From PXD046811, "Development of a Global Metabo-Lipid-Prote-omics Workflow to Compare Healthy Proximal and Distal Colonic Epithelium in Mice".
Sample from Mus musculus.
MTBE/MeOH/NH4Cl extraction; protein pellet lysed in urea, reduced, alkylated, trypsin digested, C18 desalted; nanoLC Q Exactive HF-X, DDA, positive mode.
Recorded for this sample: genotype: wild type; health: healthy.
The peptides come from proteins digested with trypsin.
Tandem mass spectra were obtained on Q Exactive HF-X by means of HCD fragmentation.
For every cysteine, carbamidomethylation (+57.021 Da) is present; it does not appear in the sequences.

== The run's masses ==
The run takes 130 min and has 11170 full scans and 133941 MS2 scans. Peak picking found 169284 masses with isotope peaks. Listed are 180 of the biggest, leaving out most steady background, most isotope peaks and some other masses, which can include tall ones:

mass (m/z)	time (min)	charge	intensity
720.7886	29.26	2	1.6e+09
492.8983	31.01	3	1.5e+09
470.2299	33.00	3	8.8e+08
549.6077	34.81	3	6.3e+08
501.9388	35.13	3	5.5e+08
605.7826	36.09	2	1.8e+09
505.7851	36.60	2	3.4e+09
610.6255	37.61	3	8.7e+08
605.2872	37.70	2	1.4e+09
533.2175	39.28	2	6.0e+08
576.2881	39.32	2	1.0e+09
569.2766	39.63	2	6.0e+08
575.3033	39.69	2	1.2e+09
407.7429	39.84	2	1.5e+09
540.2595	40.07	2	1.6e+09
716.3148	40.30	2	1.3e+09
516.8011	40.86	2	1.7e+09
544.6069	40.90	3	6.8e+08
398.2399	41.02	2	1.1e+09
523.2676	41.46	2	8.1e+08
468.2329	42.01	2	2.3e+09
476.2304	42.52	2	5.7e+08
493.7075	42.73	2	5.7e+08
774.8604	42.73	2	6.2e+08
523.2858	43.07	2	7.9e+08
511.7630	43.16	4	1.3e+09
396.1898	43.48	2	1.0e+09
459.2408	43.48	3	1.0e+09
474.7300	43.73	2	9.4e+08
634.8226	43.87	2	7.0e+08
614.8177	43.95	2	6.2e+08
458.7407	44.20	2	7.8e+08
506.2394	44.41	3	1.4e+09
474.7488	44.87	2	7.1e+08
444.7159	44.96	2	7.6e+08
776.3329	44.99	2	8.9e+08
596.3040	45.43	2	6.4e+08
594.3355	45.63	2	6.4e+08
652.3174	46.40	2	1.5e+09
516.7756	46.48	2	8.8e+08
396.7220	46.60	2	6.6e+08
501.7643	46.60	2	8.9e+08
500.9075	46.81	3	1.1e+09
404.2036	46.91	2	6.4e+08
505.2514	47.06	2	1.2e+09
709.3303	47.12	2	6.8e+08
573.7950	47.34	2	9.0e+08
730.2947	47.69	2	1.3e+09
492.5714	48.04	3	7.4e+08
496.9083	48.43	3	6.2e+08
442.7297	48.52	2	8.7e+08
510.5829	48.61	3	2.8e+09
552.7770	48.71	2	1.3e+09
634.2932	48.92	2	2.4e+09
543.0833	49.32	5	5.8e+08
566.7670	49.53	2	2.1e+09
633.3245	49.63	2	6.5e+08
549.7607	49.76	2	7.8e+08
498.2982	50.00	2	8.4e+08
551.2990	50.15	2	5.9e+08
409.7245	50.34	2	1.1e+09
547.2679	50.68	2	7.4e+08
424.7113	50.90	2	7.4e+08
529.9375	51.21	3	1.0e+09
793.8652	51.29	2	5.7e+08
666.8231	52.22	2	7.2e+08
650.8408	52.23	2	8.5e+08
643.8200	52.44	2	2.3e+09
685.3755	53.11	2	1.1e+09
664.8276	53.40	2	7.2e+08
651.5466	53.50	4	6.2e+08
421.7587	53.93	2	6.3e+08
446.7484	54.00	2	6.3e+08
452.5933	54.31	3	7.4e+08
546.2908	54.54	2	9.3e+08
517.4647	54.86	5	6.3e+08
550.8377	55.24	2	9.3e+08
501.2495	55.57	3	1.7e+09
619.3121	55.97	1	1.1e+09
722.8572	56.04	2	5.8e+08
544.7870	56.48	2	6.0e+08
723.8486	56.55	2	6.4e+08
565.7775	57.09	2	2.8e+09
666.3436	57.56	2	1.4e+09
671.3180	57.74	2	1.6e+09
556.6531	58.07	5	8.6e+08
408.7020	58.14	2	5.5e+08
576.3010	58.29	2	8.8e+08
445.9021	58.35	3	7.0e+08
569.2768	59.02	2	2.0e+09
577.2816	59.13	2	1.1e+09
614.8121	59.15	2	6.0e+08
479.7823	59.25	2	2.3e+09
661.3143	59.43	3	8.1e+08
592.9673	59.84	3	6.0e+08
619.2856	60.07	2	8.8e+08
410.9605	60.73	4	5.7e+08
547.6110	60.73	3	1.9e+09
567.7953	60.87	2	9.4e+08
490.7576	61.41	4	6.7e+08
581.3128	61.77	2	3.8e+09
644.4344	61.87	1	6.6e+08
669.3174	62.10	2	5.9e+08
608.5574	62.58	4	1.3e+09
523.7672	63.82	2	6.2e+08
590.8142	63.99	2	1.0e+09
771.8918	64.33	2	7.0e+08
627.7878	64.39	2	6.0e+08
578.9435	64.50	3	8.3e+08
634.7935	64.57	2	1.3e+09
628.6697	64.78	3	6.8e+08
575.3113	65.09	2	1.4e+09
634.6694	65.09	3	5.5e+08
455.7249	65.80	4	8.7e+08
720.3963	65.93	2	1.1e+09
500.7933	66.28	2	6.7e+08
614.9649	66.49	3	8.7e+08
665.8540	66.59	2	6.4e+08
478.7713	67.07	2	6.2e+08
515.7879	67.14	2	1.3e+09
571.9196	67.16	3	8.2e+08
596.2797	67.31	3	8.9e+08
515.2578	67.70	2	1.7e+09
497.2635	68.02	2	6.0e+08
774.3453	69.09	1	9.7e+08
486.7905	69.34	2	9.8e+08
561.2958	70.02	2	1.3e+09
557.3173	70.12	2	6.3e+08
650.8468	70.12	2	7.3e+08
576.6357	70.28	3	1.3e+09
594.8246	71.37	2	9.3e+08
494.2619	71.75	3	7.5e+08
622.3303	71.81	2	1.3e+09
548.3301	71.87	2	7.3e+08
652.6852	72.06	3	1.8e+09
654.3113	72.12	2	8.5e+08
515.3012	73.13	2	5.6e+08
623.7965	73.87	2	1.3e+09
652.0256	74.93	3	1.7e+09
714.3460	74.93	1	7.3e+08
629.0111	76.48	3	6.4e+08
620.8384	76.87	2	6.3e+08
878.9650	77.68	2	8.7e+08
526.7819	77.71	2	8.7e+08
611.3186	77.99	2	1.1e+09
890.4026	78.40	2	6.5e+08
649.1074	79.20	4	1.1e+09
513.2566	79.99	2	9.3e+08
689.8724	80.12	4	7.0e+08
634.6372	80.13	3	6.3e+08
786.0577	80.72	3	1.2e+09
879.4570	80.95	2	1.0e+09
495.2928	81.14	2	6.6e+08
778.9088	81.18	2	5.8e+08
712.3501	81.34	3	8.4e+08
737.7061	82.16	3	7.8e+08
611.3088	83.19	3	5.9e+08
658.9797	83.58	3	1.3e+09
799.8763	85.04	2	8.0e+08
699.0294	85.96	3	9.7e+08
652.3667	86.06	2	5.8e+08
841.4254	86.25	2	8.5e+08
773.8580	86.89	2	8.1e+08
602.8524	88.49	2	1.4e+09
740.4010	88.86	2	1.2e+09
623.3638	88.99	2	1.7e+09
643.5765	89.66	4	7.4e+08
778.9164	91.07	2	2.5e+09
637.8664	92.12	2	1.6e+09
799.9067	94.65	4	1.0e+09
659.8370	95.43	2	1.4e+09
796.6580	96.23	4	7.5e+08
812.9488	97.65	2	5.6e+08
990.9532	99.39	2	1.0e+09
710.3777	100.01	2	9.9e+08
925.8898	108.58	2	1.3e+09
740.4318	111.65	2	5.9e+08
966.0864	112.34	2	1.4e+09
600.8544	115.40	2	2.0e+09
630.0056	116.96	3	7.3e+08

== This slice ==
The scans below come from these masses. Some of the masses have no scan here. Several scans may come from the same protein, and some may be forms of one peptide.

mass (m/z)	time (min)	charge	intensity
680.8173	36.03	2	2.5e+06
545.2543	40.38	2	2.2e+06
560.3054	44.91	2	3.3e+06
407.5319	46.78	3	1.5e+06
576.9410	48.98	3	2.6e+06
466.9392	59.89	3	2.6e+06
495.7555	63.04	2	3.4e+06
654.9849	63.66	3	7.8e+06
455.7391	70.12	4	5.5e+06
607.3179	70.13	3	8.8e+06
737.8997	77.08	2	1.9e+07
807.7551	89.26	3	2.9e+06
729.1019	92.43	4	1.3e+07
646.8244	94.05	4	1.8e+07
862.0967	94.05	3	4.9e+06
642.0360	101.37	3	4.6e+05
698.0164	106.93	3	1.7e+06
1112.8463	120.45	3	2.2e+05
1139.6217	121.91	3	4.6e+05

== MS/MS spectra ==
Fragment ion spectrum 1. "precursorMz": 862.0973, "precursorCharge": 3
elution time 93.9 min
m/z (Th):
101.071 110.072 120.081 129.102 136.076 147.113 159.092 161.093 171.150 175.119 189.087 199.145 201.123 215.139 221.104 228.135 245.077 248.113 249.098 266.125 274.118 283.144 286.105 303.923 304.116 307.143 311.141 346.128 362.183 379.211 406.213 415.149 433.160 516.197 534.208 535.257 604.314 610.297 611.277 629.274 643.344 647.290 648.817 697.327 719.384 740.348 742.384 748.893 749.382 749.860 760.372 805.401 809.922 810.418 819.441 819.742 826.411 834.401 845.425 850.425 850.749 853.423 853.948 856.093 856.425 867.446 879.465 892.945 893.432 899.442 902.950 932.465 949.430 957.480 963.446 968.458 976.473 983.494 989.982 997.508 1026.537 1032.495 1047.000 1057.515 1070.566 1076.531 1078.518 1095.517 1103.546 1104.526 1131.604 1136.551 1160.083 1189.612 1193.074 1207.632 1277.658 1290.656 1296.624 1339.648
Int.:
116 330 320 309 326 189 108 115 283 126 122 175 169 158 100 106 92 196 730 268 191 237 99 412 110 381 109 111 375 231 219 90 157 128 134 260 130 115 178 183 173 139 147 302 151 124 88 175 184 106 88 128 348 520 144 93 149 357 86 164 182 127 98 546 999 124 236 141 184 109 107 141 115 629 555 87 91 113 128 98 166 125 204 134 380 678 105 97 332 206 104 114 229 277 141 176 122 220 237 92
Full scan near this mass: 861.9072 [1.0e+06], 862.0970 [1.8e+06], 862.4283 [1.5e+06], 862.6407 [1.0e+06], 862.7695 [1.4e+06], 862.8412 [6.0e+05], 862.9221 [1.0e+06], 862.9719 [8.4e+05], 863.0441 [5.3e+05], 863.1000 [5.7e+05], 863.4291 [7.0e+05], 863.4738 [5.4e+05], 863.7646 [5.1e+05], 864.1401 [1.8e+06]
Proposed peptides:
1. QHILNDMNPSNLHLFISAYNSR, secure
From: Protein NDRG1 (Ndrg1, Q62433)
Ion assignments: a1 = 101.071, imm(H) = 110.072, imm(F) = 120.081, imm(Y) = 136.076, y1 = 175.119, internal-IS = 201.123, internal-LN = 228.135, b2-H2O = 248.113, b2-NH3 = 249.098, b2 = 266.125, b3-NH3 = 362.183, b3 = 379.211, y10(2+) = 604.314, y5 = 610.297, y6 = 697.327, b14-H2O(2+) = 805.401, y14(2+) = 809.922, y7 = 810.418, b7-H2O = 834.401, p-H2O(3+) = 856.093, p-NH3(3+) = 856.425, y16(2+) = 932.465, b8-NH3 = 949.430, y8 = 957.480, y17(2+) = 989.982, y18(2+) = 1047.000, y9 = 1070.566, y19(2+) = 1103.546, y20(2+) = 1160.083, y10-H2O = 1189.612, y10 = 1207.632

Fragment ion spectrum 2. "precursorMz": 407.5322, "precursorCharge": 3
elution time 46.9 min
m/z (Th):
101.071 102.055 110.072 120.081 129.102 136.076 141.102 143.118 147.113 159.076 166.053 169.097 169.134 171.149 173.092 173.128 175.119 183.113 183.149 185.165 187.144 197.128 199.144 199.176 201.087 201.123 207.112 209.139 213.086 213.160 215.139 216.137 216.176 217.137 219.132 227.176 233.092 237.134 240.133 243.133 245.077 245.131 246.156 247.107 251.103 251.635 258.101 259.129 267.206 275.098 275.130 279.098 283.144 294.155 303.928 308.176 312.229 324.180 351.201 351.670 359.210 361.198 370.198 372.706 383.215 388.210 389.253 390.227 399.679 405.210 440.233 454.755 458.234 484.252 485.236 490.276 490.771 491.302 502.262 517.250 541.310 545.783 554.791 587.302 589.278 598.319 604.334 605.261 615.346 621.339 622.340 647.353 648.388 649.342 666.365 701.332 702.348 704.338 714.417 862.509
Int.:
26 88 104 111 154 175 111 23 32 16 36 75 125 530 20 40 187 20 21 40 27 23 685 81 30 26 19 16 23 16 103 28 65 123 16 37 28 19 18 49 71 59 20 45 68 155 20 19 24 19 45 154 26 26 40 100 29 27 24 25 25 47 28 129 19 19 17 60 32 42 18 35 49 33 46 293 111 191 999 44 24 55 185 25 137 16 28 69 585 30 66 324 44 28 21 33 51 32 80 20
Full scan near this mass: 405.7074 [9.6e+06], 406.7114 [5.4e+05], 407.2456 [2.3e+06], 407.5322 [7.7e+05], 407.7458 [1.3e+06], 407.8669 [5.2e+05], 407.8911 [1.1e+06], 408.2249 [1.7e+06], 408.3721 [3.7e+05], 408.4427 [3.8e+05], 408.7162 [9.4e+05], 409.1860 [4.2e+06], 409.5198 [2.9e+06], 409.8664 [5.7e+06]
Proposed peptides:
1. HHLEVDEWR, probable
From: RUS family member 1 (Rusf1, Q91W34)
Ion assignments: imm(E) = 102.055, imm(H) = 110.072, y1 = 175.119, b4(2+) = 259.129, b2 = 275.130, y2 = 361.198, b3-H2O = 370.198, b3 = 388.210, b4 = 517.250, b5-H2O = 598.319, y4 = 605.261, y5 = 704.338
Likely co-fragmented peptide: VVIPTER [z=2] - b2 = 199.144, b3 = 312.229, y3 = 405.210, y4 = 502.262, y5 = 615.346, y6 = 714.417

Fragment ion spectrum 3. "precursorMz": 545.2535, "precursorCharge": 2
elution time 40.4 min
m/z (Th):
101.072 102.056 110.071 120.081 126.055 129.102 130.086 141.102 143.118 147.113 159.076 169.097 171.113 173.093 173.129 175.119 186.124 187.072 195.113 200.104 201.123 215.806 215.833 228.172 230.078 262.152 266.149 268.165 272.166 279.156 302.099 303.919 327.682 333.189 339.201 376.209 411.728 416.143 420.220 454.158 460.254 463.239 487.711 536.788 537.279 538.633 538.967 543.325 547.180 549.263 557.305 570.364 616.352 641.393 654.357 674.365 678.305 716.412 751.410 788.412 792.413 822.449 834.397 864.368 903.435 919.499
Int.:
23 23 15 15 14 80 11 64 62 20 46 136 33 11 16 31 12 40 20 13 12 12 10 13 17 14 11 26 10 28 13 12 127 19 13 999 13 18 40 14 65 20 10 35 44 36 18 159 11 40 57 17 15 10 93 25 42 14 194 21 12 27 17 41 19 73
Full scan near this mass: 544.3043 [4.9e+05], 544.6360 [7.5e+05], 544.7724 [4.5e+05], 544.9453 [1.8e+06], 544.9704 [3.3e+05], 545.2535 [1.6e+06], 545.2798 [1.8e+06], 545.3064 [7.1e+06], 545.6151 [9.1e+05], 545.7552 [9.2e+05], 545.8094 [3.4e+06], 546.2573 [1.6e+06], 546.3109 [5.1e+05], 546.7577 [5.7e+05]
Proposed peptides:
1. EGDPDTLSQK, probable
From: Predicted gene 5849 (Gm5849, J3QPE5)
Ion assignments: imm(Q) = 101.072, a1 = 102.056, y1-H2O = 129.102, y1-NH3 = 130.086, y1 = 147.113, a2 = 159.076, b2 = 187.072, b3 = 302.099, y7 = 788.412, y8 = 903.435
Likely co-fragmented peptide: GKLATVAQGEEESASR [z=3] - y1 = 175.119, b2 = 186.124, y2 = 262.152, y3 = 333.189, y4 = 420.220, y5 = 549.263, b6 = 570.364, y6 = 678.305, y8 = 864.368

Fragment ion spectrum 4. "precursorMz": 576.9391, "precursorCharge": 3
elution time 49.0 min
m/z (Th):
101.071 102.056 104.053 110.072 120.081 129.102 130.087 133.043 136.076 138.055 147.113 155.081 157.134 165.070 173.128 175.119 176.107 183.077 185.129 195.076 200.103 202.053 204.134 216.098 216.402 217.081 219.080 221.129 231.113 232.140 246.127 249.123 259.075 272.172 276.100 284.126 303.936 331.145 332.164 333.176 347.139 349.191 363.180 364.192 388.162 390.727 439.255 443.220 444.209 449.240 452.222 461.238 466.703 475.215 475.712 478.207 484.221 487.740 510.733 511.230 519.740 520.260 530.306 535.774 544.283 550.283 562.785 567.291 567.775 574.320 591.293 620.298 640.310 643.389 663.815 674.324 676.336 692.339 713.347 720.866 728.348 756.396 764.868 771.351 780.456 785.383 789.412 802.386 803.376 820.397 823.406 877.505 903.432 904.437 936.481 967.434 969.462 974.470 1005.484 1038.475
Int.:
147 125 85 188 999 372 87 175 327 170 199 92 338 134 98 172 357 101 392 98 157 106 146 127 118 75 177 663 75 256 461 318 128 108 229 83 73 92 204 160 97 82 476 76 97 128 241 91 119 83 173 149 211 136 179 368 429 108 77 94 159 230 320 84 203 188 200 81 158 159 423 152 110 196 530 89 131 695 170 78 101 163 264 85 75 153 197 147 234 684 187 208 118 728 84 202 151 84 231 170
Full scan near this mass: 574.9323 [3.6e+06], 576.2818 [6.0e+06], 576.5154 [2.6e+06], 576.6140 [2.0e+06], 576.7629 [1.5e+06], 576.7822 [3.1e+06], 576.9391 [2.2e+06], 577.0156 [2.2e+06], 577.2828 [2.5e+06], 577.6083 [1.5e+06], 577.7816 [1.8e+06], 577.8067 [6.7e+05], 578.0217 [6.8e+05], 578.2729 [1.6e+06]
Proposed peptides:
1. CLSYHVANAYTSSQK, probable
From: Torsin-1A-interacting protein 2 (Tor1aip2, Q8BYU6)
Ion assignments: imm(Q) = 101.071, imm(H) = 110.072, y1-H2O = 129.102, y1-NH3 = 130.087, a1 = 133.043, imm(Y) = 136.076, y1 = 147.113, a2 = 246.127, b5(2+) = 331.145, y4 = 449.240, y5 = 550.283, y6 = 713.347, y13(2+) = 728.348, y9 = 969.462
Likely co-fragmented peptide: IAM[+15.9949]QTLDMGR [z=2] - y1 = 175.119, b2 = 185.129, y2 = 232.140, b3 = 332.164, y3 = 363.180, y4 = 478.207, y5 = 591.293, y6 = 692.339, y7 = 820.397, y8 = 967.434, y9 = 1038.475

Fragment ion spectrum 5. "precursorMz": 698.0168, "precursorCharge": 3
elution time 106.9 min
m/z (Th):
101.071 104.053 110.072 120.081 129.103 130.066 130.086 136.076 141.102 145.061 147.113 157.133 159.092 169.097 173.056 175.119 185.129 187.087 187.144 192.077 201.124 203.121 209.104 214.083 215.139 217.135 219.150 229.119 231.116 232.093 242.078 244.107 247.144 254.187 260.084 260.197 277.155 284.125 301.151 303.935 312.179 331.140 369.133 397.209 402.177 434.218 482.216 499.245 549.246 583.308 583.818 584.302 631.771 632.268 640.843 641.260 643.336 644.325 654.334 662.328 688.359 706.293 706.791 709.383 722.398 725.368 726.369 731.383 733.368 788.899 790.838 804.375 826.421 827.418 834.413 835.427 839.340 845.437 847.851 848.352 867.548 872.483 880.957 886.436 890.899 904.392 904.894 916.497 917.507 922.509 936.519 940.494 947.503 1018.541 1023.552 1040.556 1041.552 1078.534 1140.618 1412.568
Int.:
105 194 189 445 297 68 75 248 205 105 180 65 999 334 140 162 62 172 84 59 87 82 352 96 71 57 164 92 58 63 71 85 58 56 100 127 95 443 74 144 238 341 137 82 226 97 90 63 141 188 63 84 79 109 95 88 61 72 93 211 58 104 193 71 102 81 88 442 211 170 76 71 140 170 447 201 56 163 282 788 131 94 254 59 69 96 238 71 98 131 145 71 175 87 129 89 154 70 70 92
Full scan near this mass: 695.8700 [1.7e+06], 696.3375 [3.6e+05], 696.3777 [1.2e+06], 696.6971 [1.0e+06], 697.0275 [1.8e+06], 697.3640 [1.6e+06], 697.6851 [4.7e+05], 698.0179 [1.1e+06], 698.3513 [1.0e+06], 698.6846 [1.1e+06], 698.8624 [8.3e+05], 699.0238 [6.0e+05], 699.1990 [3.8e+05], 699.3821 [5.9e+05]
Proposed peptides:
1. QKMQQLEQMLTALDQMR, probable
From: Signal transducer and activator of transcription 3 (Stat3, P42227)
Ion assignments: a1 = 101.071, imm(M) = 104.053, y1 = 175.119, y3 = 434.218, b8-NH3(2+) = 499.245, y4 = 549.246, b5 = 644.325, y5 = 662.328, y6 = 733.368, y13(2+) = 788.899, y7 = 834.413, b7 = 886.436, y8 = 947.503, y9 = 1078.534
Likely co-fragmented peptide: SGWAIDPFGHSPTMAYLLK [z=3] - b2 = 145.061, y1 = 147.113, y2 = 260.197, b3 = 331.140, b4 = 402.177, y8 = 936.519, y9 = 1023.552

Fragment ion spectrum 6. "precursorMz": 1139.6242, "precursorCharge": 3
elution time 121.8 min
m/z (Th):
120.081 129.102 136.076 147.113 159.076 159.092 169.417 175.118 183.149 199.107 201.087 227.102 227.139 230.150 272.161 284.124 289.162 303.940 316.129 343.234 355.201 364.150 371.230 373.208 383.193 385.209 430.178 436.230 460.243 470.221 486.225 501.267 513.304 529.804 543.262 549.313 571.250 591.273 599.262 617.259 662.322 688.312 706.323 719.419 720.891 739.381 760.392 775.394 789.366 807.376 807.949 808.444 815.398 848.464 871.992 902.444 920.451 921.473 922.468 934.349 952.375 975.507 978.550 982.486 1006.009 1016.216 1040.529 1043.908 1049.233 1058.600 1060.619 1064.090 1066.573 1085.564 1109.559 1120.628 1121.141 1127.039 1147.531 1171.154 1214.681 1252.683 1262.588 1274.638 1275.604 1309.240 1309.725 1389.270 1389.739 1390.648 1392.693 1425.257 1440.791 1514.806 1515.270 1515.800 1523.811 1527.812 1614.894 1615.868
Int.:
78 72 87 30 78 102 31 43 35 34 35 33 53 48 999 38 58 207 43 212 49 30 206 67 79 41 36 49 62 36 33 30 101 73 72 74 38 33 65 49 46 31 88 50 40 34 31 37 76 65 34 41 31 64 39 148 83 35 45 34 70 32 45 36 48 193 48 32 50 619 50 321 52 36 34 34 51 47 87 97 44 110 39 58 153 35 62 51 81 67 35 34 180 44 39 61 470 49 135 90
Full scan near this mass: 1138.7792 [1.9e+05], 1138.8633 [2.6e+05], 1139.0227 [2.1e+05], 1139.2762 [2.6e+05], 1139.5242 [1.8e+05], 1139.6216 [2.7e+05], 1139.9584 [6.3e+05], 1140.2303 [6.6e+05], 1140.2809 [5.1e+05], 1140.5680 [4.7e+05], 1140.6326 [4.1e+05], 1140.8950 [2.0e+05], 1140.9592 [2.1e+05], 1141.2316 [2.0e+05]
Proposed peptides:
1. TGLVPTACLYTIPSVTKPSTQLLSLLAMSPEK, secure
From: Unconventional myosin-VIIb (Myo7b, Q99MZ6)
Ion assignments: y1-H2O = 129.102, imm(Y) = 136.076, y1 = 147.113, b2 = 159.076, b3 = 272.161, a4 = 343.234, y3-H2O = 355.201, b4 = 371.230, y3 = 373.208, internal-PSVT = 385.209, internal-PTAC = 430.178, y8-NH3(2+) = 436.230, y4 = 460.243, internal-PSVTK = 513.304, internal-PTACL = 543.262, y5 = 591.273, y6 = 662.322, internal-PTACLY = 706.323, y7 = 775.394, y15(2+) = 807.949, y15(2+) 13C = 808.444, y16(2+) = 871.992, y9 = 975.507, y29(3+) = 1049.233, y20(2+) = 1064.090, y21(2+) = 1120.628, y22(2+) = 1171.154, y23(2+) = 1252.683, y24(2+) = 1309.240, y25(2+) = 1389.270, y28-H2O(2+) = 1514.806, y28(2+) = 1523.811, y15 = 1614.894

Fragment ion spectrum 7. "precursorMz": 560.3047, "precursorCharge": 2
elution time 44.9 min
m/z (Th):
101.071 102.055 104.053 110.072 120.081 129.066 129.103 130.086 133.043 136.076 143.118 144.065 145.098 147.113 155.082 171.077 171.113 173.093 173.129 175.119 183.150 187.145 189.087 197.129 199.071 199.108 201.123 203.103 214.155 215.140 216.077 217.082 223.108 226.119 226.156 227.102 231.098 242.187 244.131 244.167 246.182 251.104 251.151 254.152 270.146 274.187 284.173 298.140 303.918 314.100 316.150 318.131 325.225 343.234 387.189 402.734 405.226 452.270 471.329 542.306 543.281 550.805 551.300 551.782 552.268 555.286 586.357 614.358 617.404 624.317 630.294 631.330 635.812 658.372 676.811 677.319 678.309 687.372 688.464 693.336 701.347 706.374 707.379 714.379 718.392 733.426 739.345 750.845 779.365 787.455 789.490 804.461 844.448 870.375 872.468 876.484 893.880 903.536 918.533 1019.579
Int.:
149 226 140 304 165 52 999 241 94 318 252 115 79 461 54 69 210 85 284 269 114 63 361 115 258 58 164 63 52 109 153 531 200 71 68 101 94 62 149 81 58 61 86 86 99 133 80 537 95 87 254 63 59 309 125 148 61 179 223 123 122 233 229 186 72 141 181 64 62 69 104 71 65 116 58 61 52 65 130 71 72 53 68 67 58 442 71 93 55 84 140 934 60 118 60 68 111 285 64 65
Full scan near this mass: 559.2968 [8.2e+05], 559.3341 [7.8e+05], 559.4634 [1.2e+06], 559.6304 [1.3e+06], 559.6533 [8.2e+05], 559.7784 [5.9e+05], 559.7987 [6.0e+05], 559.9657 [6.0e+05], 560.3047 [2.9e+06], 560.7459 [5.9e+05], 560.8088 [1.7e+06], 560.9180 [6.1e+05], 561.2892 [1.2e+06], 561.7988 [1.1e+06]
Proposed peptides:
1. DTVAFDKPVK, secure
From: Peroxisomal N(1)-acetyl-spermine/spermidine oxidase (Paox, Q8C0L6)
Ion assignments: imm(F) = 120.081, y1-H2O = 129.103, y1-NH3 = 130.086, y1 = 147.113, a2 = 189.087, b2-H2O = 199.071, b2 = 217.082, y2 = 246.182, b3-H2O = 298.140, b3 = 316.150, y3-H2O = 325.225, y3 = 343.234, b4 = 387.189, y7(2+) = 402.734, y8(2+) = 452.270, y4 = 471.329, p-H2O(2+) = 551.300, y5 = 586.357, y6 = 733.426, y7 = 804.461, y8 = 903.536

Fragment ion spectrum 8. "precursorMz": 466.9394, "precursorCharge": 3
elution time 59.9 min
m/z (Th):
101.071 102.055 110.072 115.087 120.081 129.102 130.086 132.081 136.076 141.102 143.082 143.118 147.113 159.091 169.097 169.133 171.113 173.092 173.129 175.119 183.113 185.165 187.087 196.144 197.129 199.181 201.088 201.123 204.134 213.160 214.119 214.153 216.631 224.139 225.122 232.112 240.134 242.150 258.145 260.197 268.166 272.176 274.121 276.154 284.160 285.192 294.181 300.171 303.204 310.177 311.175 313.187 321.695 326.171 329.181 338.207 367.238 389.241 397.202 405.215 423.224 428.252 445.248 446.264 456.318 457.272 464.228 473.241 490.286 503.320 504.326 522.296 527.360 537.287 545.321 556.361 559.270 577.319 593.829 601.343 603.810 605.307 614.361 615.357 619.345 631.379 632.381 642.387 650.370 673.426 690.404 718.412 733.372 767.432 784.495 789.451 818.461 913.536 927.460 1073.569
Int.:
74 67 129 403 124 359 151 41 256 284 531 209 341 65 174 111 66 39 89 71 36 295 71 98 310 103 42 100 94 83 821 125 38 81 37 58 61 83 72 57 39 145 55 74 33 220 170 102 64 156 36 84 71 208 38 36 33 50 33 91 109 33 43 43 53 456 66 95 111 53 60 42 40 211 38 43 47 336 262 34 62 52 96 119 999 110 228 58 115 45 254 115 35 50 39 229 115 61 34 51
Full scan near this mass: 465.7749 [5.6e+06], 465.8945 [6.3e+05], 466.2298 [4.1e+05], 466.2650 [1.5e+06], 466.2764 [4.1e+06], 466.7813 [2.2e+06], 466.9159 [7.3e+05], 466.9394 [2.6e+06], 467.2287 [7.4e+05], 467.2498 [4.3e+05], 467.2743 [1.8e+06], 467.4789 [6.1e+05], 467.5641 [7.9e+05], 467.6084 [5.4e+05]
Proposed peptides:
1. VLICEEKAPVLK, secure
From: WD repeat-containing protein 48 (Wdr48, Q8BH57)
Ion assignments: imm(E) = 102.055, y1-H2O = 129.102, y1-NH3 = 130.086, y1 = 147.113, a2 = 185.165, b2 = 213.160, y2 = 260.197, y4 = 456.318, y8(2+) = 457.272, y5 = 527.360, y9(2+) = 537.287, y10(2+) = 593.829, y11(2+) = 650.370, y7 = 784.495, y8 = 913.536, y9 = 1073.569
Likely co-fragmented peptide: AAAVPVEFK [z=2] - b2 = 143.082, b3 = 214.119, y2 = 294.181, b4 = 313.187, y3 = 423.224, y4 = 522.296, y5 = 619.345, y6 = 718.412, y7 = 789.451

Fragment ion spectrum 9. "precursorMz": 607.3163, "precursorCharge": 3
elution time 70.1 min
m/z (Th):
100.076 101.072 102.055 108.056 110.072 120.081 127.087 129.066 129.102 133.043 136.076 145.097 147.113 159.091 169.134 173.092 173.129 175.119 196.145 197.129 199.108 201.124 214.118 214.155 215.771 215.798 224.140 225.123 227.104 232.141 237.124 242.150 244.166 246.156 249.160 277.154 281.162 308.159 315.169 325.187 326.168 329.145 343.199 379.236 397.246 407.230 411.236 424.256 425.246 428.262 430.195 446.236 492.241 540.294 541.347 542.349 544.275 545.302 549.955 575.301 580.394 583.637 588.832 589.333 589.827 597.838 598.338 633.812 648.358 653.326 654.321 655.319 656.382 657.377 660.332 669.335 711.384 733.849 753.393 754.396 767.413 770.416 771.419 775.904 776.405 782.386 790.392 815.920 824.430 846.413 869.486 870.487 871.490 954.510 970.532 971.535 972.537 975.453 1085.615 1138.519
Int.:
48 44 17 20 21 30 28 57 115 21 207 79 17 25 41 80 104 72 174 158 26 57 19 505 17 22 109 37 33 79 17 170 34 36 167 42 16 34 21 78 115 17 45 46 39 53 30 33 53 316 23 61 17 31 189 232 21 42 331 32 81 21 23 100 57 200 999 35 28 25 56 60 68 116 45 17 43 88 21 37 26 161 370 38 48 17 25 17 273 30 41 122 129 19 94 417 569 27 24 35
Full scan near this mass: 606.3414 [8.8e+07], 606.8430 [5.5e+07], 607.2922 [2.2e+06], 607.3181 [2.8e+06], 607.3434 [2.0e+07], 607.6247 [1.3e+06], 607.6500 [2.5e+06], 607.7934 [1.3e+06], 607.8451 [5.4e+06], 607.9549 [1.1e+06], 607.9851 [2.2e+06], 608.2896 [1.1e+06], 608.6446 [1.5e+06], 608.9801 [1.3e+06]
Proposed peptides:
1. ATPEERPKLEEFFAR, probable
From: Glucose-6-phosphate 1-dehydrogenase X (G6pdx, Q00612)
Ion assignments: imm(E) = 102.055, imm(F) = 120.081, a2 = 145.097, b2 = 173.092, y1 = 175.119, a3 = 242.150, y2 = 246.156, y5-H2O(2+) = 326.168, b8-H2O(2+) = 446.236, y4 = 540.294, y13(3+) = 549.955, y14(3+) = 583.637, y5 = 669.335, y11(2+) = 711.384, y12(2+) = 775.904, y12(2+) 13C = 776.405, y13-NH3(2+) = 815.920, y13(2+) = 824.430

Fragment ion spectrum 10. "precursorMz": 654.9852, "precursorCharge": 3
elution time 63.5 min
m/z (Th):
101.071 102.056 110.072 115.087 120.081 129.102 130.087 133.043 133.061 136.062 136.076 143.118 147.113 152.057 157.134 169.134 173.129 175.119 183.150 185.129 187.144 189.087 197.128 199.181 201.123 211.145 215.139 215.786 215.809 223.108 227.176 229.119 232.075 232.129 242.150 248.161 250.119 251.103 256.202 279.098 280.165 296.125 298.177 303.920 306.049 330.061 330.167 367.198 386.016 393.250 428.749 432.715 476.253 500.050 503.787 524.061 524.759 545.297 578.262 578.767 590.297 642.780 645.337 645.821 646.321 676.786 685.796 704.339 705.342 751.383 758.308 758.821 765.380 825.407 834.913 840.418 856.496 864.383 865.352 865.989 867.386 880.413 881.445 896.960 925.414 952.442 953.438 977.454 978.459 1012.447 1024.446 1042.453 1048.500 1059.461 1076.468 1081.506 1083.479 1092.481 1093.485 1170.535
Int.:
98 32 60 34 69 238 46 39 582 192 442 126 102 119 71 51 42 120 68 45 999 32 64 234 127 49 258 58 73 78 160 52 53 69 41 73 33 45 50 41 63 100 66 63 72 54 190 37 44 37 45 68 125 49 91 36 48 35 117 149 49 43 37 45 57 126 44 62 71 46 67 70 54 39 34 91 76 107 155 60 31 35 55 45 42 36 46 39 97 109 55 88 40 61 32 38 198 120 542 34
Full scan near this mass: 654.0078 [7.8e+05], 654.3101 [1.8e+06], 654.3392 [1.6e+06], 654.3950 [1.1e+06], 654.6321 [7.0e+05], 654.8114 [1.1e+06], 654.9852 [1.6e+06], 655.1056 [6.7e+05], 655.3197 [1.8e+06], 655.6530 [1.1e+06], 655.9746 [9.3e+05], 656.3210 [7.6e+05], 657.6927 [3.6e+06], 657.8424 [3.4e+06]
Proposed peptides: none found
A peptide near this m/z would explain some peaks: TIDLCNNPMTK [z=2] - y1 = 147.113, b2 = 215.139, y2 = 248.161, b3 = 330.167, y4 = 476.253, y5 = 590.297, y6 = 704.339, y8 = 977.454, b9 = 1059.461, y9 = 1092.481

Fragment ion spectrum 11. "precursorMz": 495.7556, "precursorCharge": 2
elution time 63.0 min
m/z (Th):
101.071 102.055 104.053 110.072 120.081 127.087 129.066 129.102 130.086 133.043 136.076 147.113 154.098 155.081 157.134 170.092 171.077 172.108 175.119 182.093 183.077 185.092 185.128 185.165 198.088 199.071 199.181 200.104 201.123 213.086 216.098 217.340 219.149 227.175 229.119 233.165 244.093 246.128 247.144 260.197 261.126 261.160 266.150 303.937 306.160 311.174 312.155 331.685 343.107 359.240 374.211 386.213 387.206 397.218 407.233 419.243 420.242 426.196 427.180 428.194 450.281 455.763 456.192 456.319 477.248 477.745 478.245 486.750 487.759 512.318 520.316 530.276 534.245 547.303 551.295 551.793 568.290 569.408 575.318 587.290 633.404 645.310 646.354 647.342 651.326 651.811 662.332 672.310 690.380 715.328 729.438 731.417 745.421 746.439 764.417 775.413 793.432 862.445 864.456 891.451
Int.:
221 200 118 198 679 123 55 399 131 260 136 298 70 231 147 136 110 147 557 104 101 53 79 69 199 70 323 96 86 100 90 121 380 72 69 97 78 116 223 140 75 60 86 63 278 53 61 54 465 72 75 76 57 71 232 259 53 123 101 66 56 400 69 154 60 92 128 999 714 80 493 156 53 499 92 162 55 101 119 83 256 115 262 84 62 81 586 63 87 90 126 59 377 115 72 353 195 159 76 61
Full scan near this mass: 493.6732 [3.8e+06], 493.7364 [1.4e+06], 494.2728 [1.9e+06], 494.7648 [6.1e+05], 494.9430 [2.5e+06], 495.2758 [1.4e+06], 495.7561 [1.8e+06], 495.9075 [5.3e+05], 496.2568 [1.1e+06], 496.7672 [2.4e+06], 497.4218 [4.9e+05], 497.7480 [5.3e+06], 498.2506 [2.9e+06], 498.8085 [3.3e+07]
Proposed peptides:
1. QSLDQLMR, secure
From: Unconventional myosin-VIIb (Myo7b, Q99MZ6)
Ion assignments: a1 = 101.071, imm(M) = 104.053, y1 = 175.119, b2-H2O = 198.088, b2-NH3 = 199.071, b2 = 216.098, y2 = 306.160, b3-H2O = 311.174, b3-NH3 = 312.155, y3 = 419.243, b4-H2O = 426.196, b4-NH3 = 427.180, p-H2O(2+) = 486.750, y4-NH3 = 530.276, y4 = 547.303, y5 = 662.332, y6 = 775.413, y7 = 862.445
Likely co-fragmented peptide: VFVATDAIR [z=2] - b2 = 247.144, y3 = 359.240, y5 = 575.318, y6 = 646.354, y7 = 745.421

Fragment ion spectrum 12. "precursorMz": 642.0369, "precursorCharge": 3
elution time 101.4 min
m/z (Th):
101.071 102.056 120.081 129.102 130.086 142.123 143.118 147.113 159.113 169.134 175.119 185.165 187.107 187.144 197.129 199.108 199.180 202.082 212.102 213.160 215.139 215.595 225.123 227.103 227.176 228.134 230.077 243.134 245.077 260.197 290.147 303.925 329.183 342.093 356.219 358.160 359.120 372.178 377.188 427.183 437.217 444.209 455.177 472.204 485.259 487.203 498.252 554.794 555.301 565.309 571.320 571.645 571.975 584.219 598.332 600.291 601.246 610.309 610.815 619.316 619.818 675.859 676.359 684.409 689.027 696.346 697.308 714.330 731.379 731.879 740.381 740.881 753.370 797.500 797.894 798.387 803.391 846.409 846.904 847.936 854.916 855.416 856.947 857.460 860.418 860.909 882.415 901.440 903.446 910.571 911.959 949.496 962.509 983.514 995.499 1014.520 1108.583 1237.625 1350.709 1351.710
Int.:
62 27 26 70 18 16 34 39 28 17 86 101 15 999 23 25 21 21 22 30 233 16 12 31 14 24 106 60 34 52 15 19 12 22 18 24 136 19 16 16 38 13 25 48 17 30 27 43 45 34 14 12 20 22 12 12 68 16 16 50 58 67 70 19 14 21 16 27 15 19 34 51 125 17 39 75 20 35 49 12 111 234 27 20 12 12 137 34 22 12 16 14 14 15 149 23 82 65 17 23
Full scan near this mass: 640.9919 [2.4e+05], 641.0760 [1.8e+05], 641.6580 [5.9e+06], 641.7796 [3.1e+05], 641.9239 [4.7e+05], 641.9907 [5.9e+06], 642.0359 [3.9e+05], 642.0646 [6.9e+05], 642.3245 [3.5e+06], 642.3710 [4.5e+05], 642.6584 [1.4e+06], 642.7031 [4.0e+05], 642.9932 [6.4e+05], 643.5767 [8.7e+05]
Proposed peptides:
1. NRDVLSTDILILIHSSK, probable
From: Unconventional myosin-VIIb (Myo7b, Q99MZ6)
Ion assignments: y1-H2O = 129.102, y1-NH3 = 130.086, y1 = 147.113, b10-H2O(2+) = 555.301, y5 = 571.320, b5 = 598.332, y6 = 684.409, y7 = 797.500, b8 = 901.440, y8 = 910.571, b9 = 1014.520

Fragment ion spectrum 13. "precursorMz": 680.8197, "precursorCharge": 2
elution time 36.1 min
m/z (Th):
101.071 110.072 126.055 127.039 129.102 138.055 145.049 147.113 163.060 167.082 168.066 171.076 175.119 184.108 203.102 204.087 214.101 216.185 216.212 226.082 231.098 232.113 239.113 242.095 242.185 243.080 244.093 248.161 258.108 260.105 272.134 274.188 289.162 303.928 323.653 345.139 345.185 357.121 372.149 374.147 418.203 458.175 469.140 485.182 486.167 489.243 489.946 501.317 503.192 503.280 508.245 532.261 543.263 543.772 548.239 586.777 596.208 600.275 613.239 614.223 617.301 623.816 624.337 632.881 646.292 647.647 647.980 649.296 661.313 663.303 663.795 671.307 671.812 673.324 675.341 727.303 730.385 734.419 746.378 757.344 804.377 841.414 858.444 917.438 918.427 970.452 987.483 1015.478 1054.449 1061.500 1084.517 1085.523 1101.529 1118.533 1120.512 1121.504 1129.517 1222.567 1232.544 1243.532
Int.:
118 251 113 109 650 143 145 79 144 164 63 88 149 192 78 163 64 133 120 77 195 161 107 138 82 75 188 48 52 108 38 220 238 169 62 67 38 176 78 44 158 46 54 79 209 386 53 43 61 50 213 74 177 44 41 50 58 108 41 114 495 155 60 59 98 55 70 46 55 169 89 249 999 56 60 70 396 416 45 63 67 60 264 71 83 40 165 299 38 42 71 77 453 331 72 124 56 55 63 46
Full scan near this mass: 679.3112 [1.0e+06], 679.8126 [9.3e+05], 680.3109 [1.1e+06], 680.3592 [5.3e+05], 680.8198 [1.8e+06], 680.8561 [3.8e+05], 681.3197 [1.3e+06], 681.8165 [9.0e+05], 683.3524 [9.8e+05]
Proposed peptides:
1. QMNEQLQAENR, secure
From: Protein phosphatase 1 regulatory subunit (Ppp1r12b, A6H644)
Ion assignments: a1 = 101.071, y1 = 175.119, internal-NE-H2O = 226.082, a2 = 232.113, b2-H2O = 242.095, b2-NH3 = 243.080, internal-NE = 244.093, internal-EQ = 258.108, b2 = 260.105, y2-NH3 = 272.134, y2 = 289.162, b3-NH3 = 357.121, internal-NEQ = 372.149, b3 = 374.147, y3 = 418.203, b4-H2O = 485.182, b4-NH3 = 486.167, y4 = 489.243, b4 = 503.192, y5-NH3 = 600.275, b5-H2O = 613.239, b5-NH3 = 614.223, y5 = 617.301, p-H2O(2+) = 671.812, b6-NH3 = 727.303, y6 = 730.385, y7-NH3 = 841.414, y7 = 858.444, y8-NH3 = 970.452, y8 = 987.483, b9-H2O = 1054.449, y9 = 1101.529

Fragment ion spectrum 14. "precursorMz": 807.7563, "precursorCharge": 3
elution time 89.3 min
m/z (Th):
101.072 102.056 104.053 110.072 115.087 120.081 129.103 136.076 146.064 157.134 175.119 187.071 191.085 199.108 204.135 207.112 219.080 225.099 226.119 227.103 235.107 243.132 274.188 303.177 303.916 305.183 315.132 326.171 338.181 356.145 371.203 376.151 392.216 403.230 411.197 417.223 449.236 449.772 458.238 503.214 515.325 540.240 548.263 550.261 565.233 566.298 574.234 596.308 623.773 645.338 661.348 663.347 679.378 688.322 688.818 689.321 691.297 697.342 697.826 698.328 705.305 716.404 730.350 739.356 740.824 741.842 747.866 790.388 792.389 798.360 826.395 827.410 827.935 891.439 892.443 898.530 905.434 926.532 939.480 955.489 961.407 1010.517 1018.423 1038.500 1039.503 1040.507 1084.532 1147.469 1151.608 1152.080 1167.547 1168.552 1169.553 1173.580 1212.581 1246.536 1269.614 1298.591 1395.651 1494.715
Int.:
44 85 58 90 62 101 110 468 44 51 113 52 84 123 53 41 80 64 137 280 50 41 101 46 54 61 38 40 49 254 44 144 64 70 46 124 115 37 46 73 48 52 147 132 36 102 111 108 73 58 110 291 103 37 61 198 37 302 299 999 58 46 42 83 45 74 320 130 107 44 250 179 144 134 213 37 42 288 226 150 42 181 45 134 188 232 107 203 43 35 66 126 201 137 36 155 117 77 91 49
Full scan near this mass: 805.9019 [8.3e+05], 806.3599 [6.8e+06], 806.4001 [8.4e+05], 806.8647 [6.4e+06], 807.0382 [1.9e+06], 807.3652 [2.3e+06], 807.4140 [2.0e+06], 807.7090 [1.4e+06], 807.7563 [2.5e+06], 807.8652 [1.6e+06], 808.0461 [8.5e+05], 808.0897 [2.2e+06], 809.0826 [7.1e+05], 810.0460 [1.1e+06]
Proposed peptides:
1. SKSVLSGGPLPQGQEFELYEVR at M+1, secure
From: Carbonic anhydrase-related protein (Ca8, P28651)
Ion assignments: imm(Q) = 101.072, imm(E) = 102.056, imm(F) = 120.081, imm(Y) = 136.076, y1 = 175.119, b2-NH3 = 199.108, y2 = 274.188, internal-GQE = 315.132, y3 = 403.230, internal-PQGQ = 411.197, b5 = 515.325, internal-PQGQE = 540.240, y4 = 566.298, y5 = 679.378, y12-NH3(2+) = 739.356, y12(2+) = 747.866, b10 = 926.532, y7 = 955.489, y8 = 1084.532, y9 = 1212.581, y10 = 1269.614, y12 = 1494.715

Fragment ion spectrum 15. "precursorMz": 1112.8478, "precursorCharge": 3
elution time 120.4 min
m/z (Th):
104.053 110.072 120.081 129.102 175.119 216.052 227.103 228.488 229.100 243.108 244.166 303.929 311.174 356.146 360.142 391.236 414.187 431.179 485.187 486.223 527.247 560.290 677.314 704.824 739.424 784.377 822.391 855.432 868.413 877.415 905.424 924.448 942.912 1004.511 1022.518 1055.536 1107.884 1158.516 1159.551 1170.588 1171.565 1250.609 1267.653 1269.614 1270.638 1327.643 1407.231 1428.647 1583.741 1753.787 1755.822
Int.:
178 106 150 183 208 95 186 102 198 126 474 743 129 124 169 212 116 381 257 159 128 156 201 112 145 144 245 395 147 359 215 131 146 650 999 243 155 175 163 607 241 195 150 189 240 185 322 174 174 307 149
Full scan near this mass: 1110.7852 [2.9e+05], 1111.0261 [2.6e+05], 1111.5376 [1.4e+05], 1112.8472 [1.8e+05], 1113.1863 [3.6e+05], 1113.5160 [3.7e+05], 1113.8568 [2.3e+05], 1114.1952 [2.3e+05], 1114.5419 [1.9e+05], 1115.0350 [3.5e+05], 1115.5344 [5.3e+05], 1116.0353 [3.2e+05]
Proposed peptides:
1. LHEVDLDTVPMMAMPEEEVDSLAEYTFPK, probable
From: Unconventional myosin-VIIb (Myo7b, Q99MZ6)
Ion assignments: imm(M) = 104.053, imm(H) = 110.072, imm(F) = 120.081, y1-H2O = 129.102, internal-PE = 227.103, internal-PM = 229.100, y2 = 244.166, internal-PEE = 356.146, internal-PMM = 360.142, y3 = 391.236, internal-PMMA = 431.179, internal-PEEE = 485.187, b10(2+) = 560.290, y6 = 784.377, b7 = 822.391, y7 = 855.432, y15-H2O(2+) = 868.413, y15(2+) = 877.415, b16(2+) = 905.424, b9-H2O = 1004.511, b9 = 1022.518, y9 = 1055.536, y10 = 1170.588, b11 = 1250.609, y11 = 1269.614, b14 = 1583.741, y15 = 1753.787

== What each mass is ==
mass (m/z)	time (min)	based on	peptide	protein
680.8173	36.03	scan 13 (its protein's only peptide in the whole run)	QMNEQLQAENR	Ppp1r12b (rests on one peptide)
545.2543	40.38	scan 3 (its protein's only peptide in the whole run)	EGDPDTLSQK	Predicted gene 5849 (J3QPE5) (rests on one peptide)
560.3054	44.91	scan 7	DTVAFDKPVK	Paox
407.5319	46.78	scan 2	HHLEVDEWR	Rusf1
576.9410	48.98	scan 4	CLSYHVANAYTSSQK	Tor1aip2
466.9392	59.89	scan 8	VLICEEKAPVLK	Wdr48
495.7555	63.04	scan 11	QSLDQLMR	Myo7b
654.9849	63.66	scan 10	unlabelled	-
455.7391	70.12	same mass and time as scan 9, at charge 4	ATPEERPKLEEFFAR	G6pdx
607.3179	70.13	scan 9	ATPEERPKLEEFFAR	G6pdx
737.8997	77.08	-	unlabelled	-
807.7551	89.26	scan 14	SKSVLSGGPLPQGQEFELYEVR at M+1	Ca8
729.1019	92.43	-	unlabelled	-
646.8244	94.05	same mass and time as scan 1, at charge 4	QHILNDMNPSNLHLFISAYNSR	Ndrg1
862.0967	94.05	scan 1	QHILNDMNPSNLHLFISAYNSR	Ndrg1
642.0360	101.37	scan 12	NRDVLSTDILILIHSSK	Myo7b
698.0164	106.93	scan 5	QKMQQLEQMLTALDQMR	Stat3
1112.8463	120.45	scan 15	LHEVDLDTVPMMAMPEEEVDSLAEYTFPK	Myo7b
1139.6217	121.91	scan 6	TGLVPTACLYTIPSVTKPSTQLLSLLAMSPEK	Myo7b

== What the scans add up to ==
- Scans 6, 11, 12 and 15: 4 peptides of Unconventional myosin-VIIb (Myo7b, Q99MZ6). These scans cover residues 569-585, 635-642, 947-975 and 1551-1582 of its 2113 residues.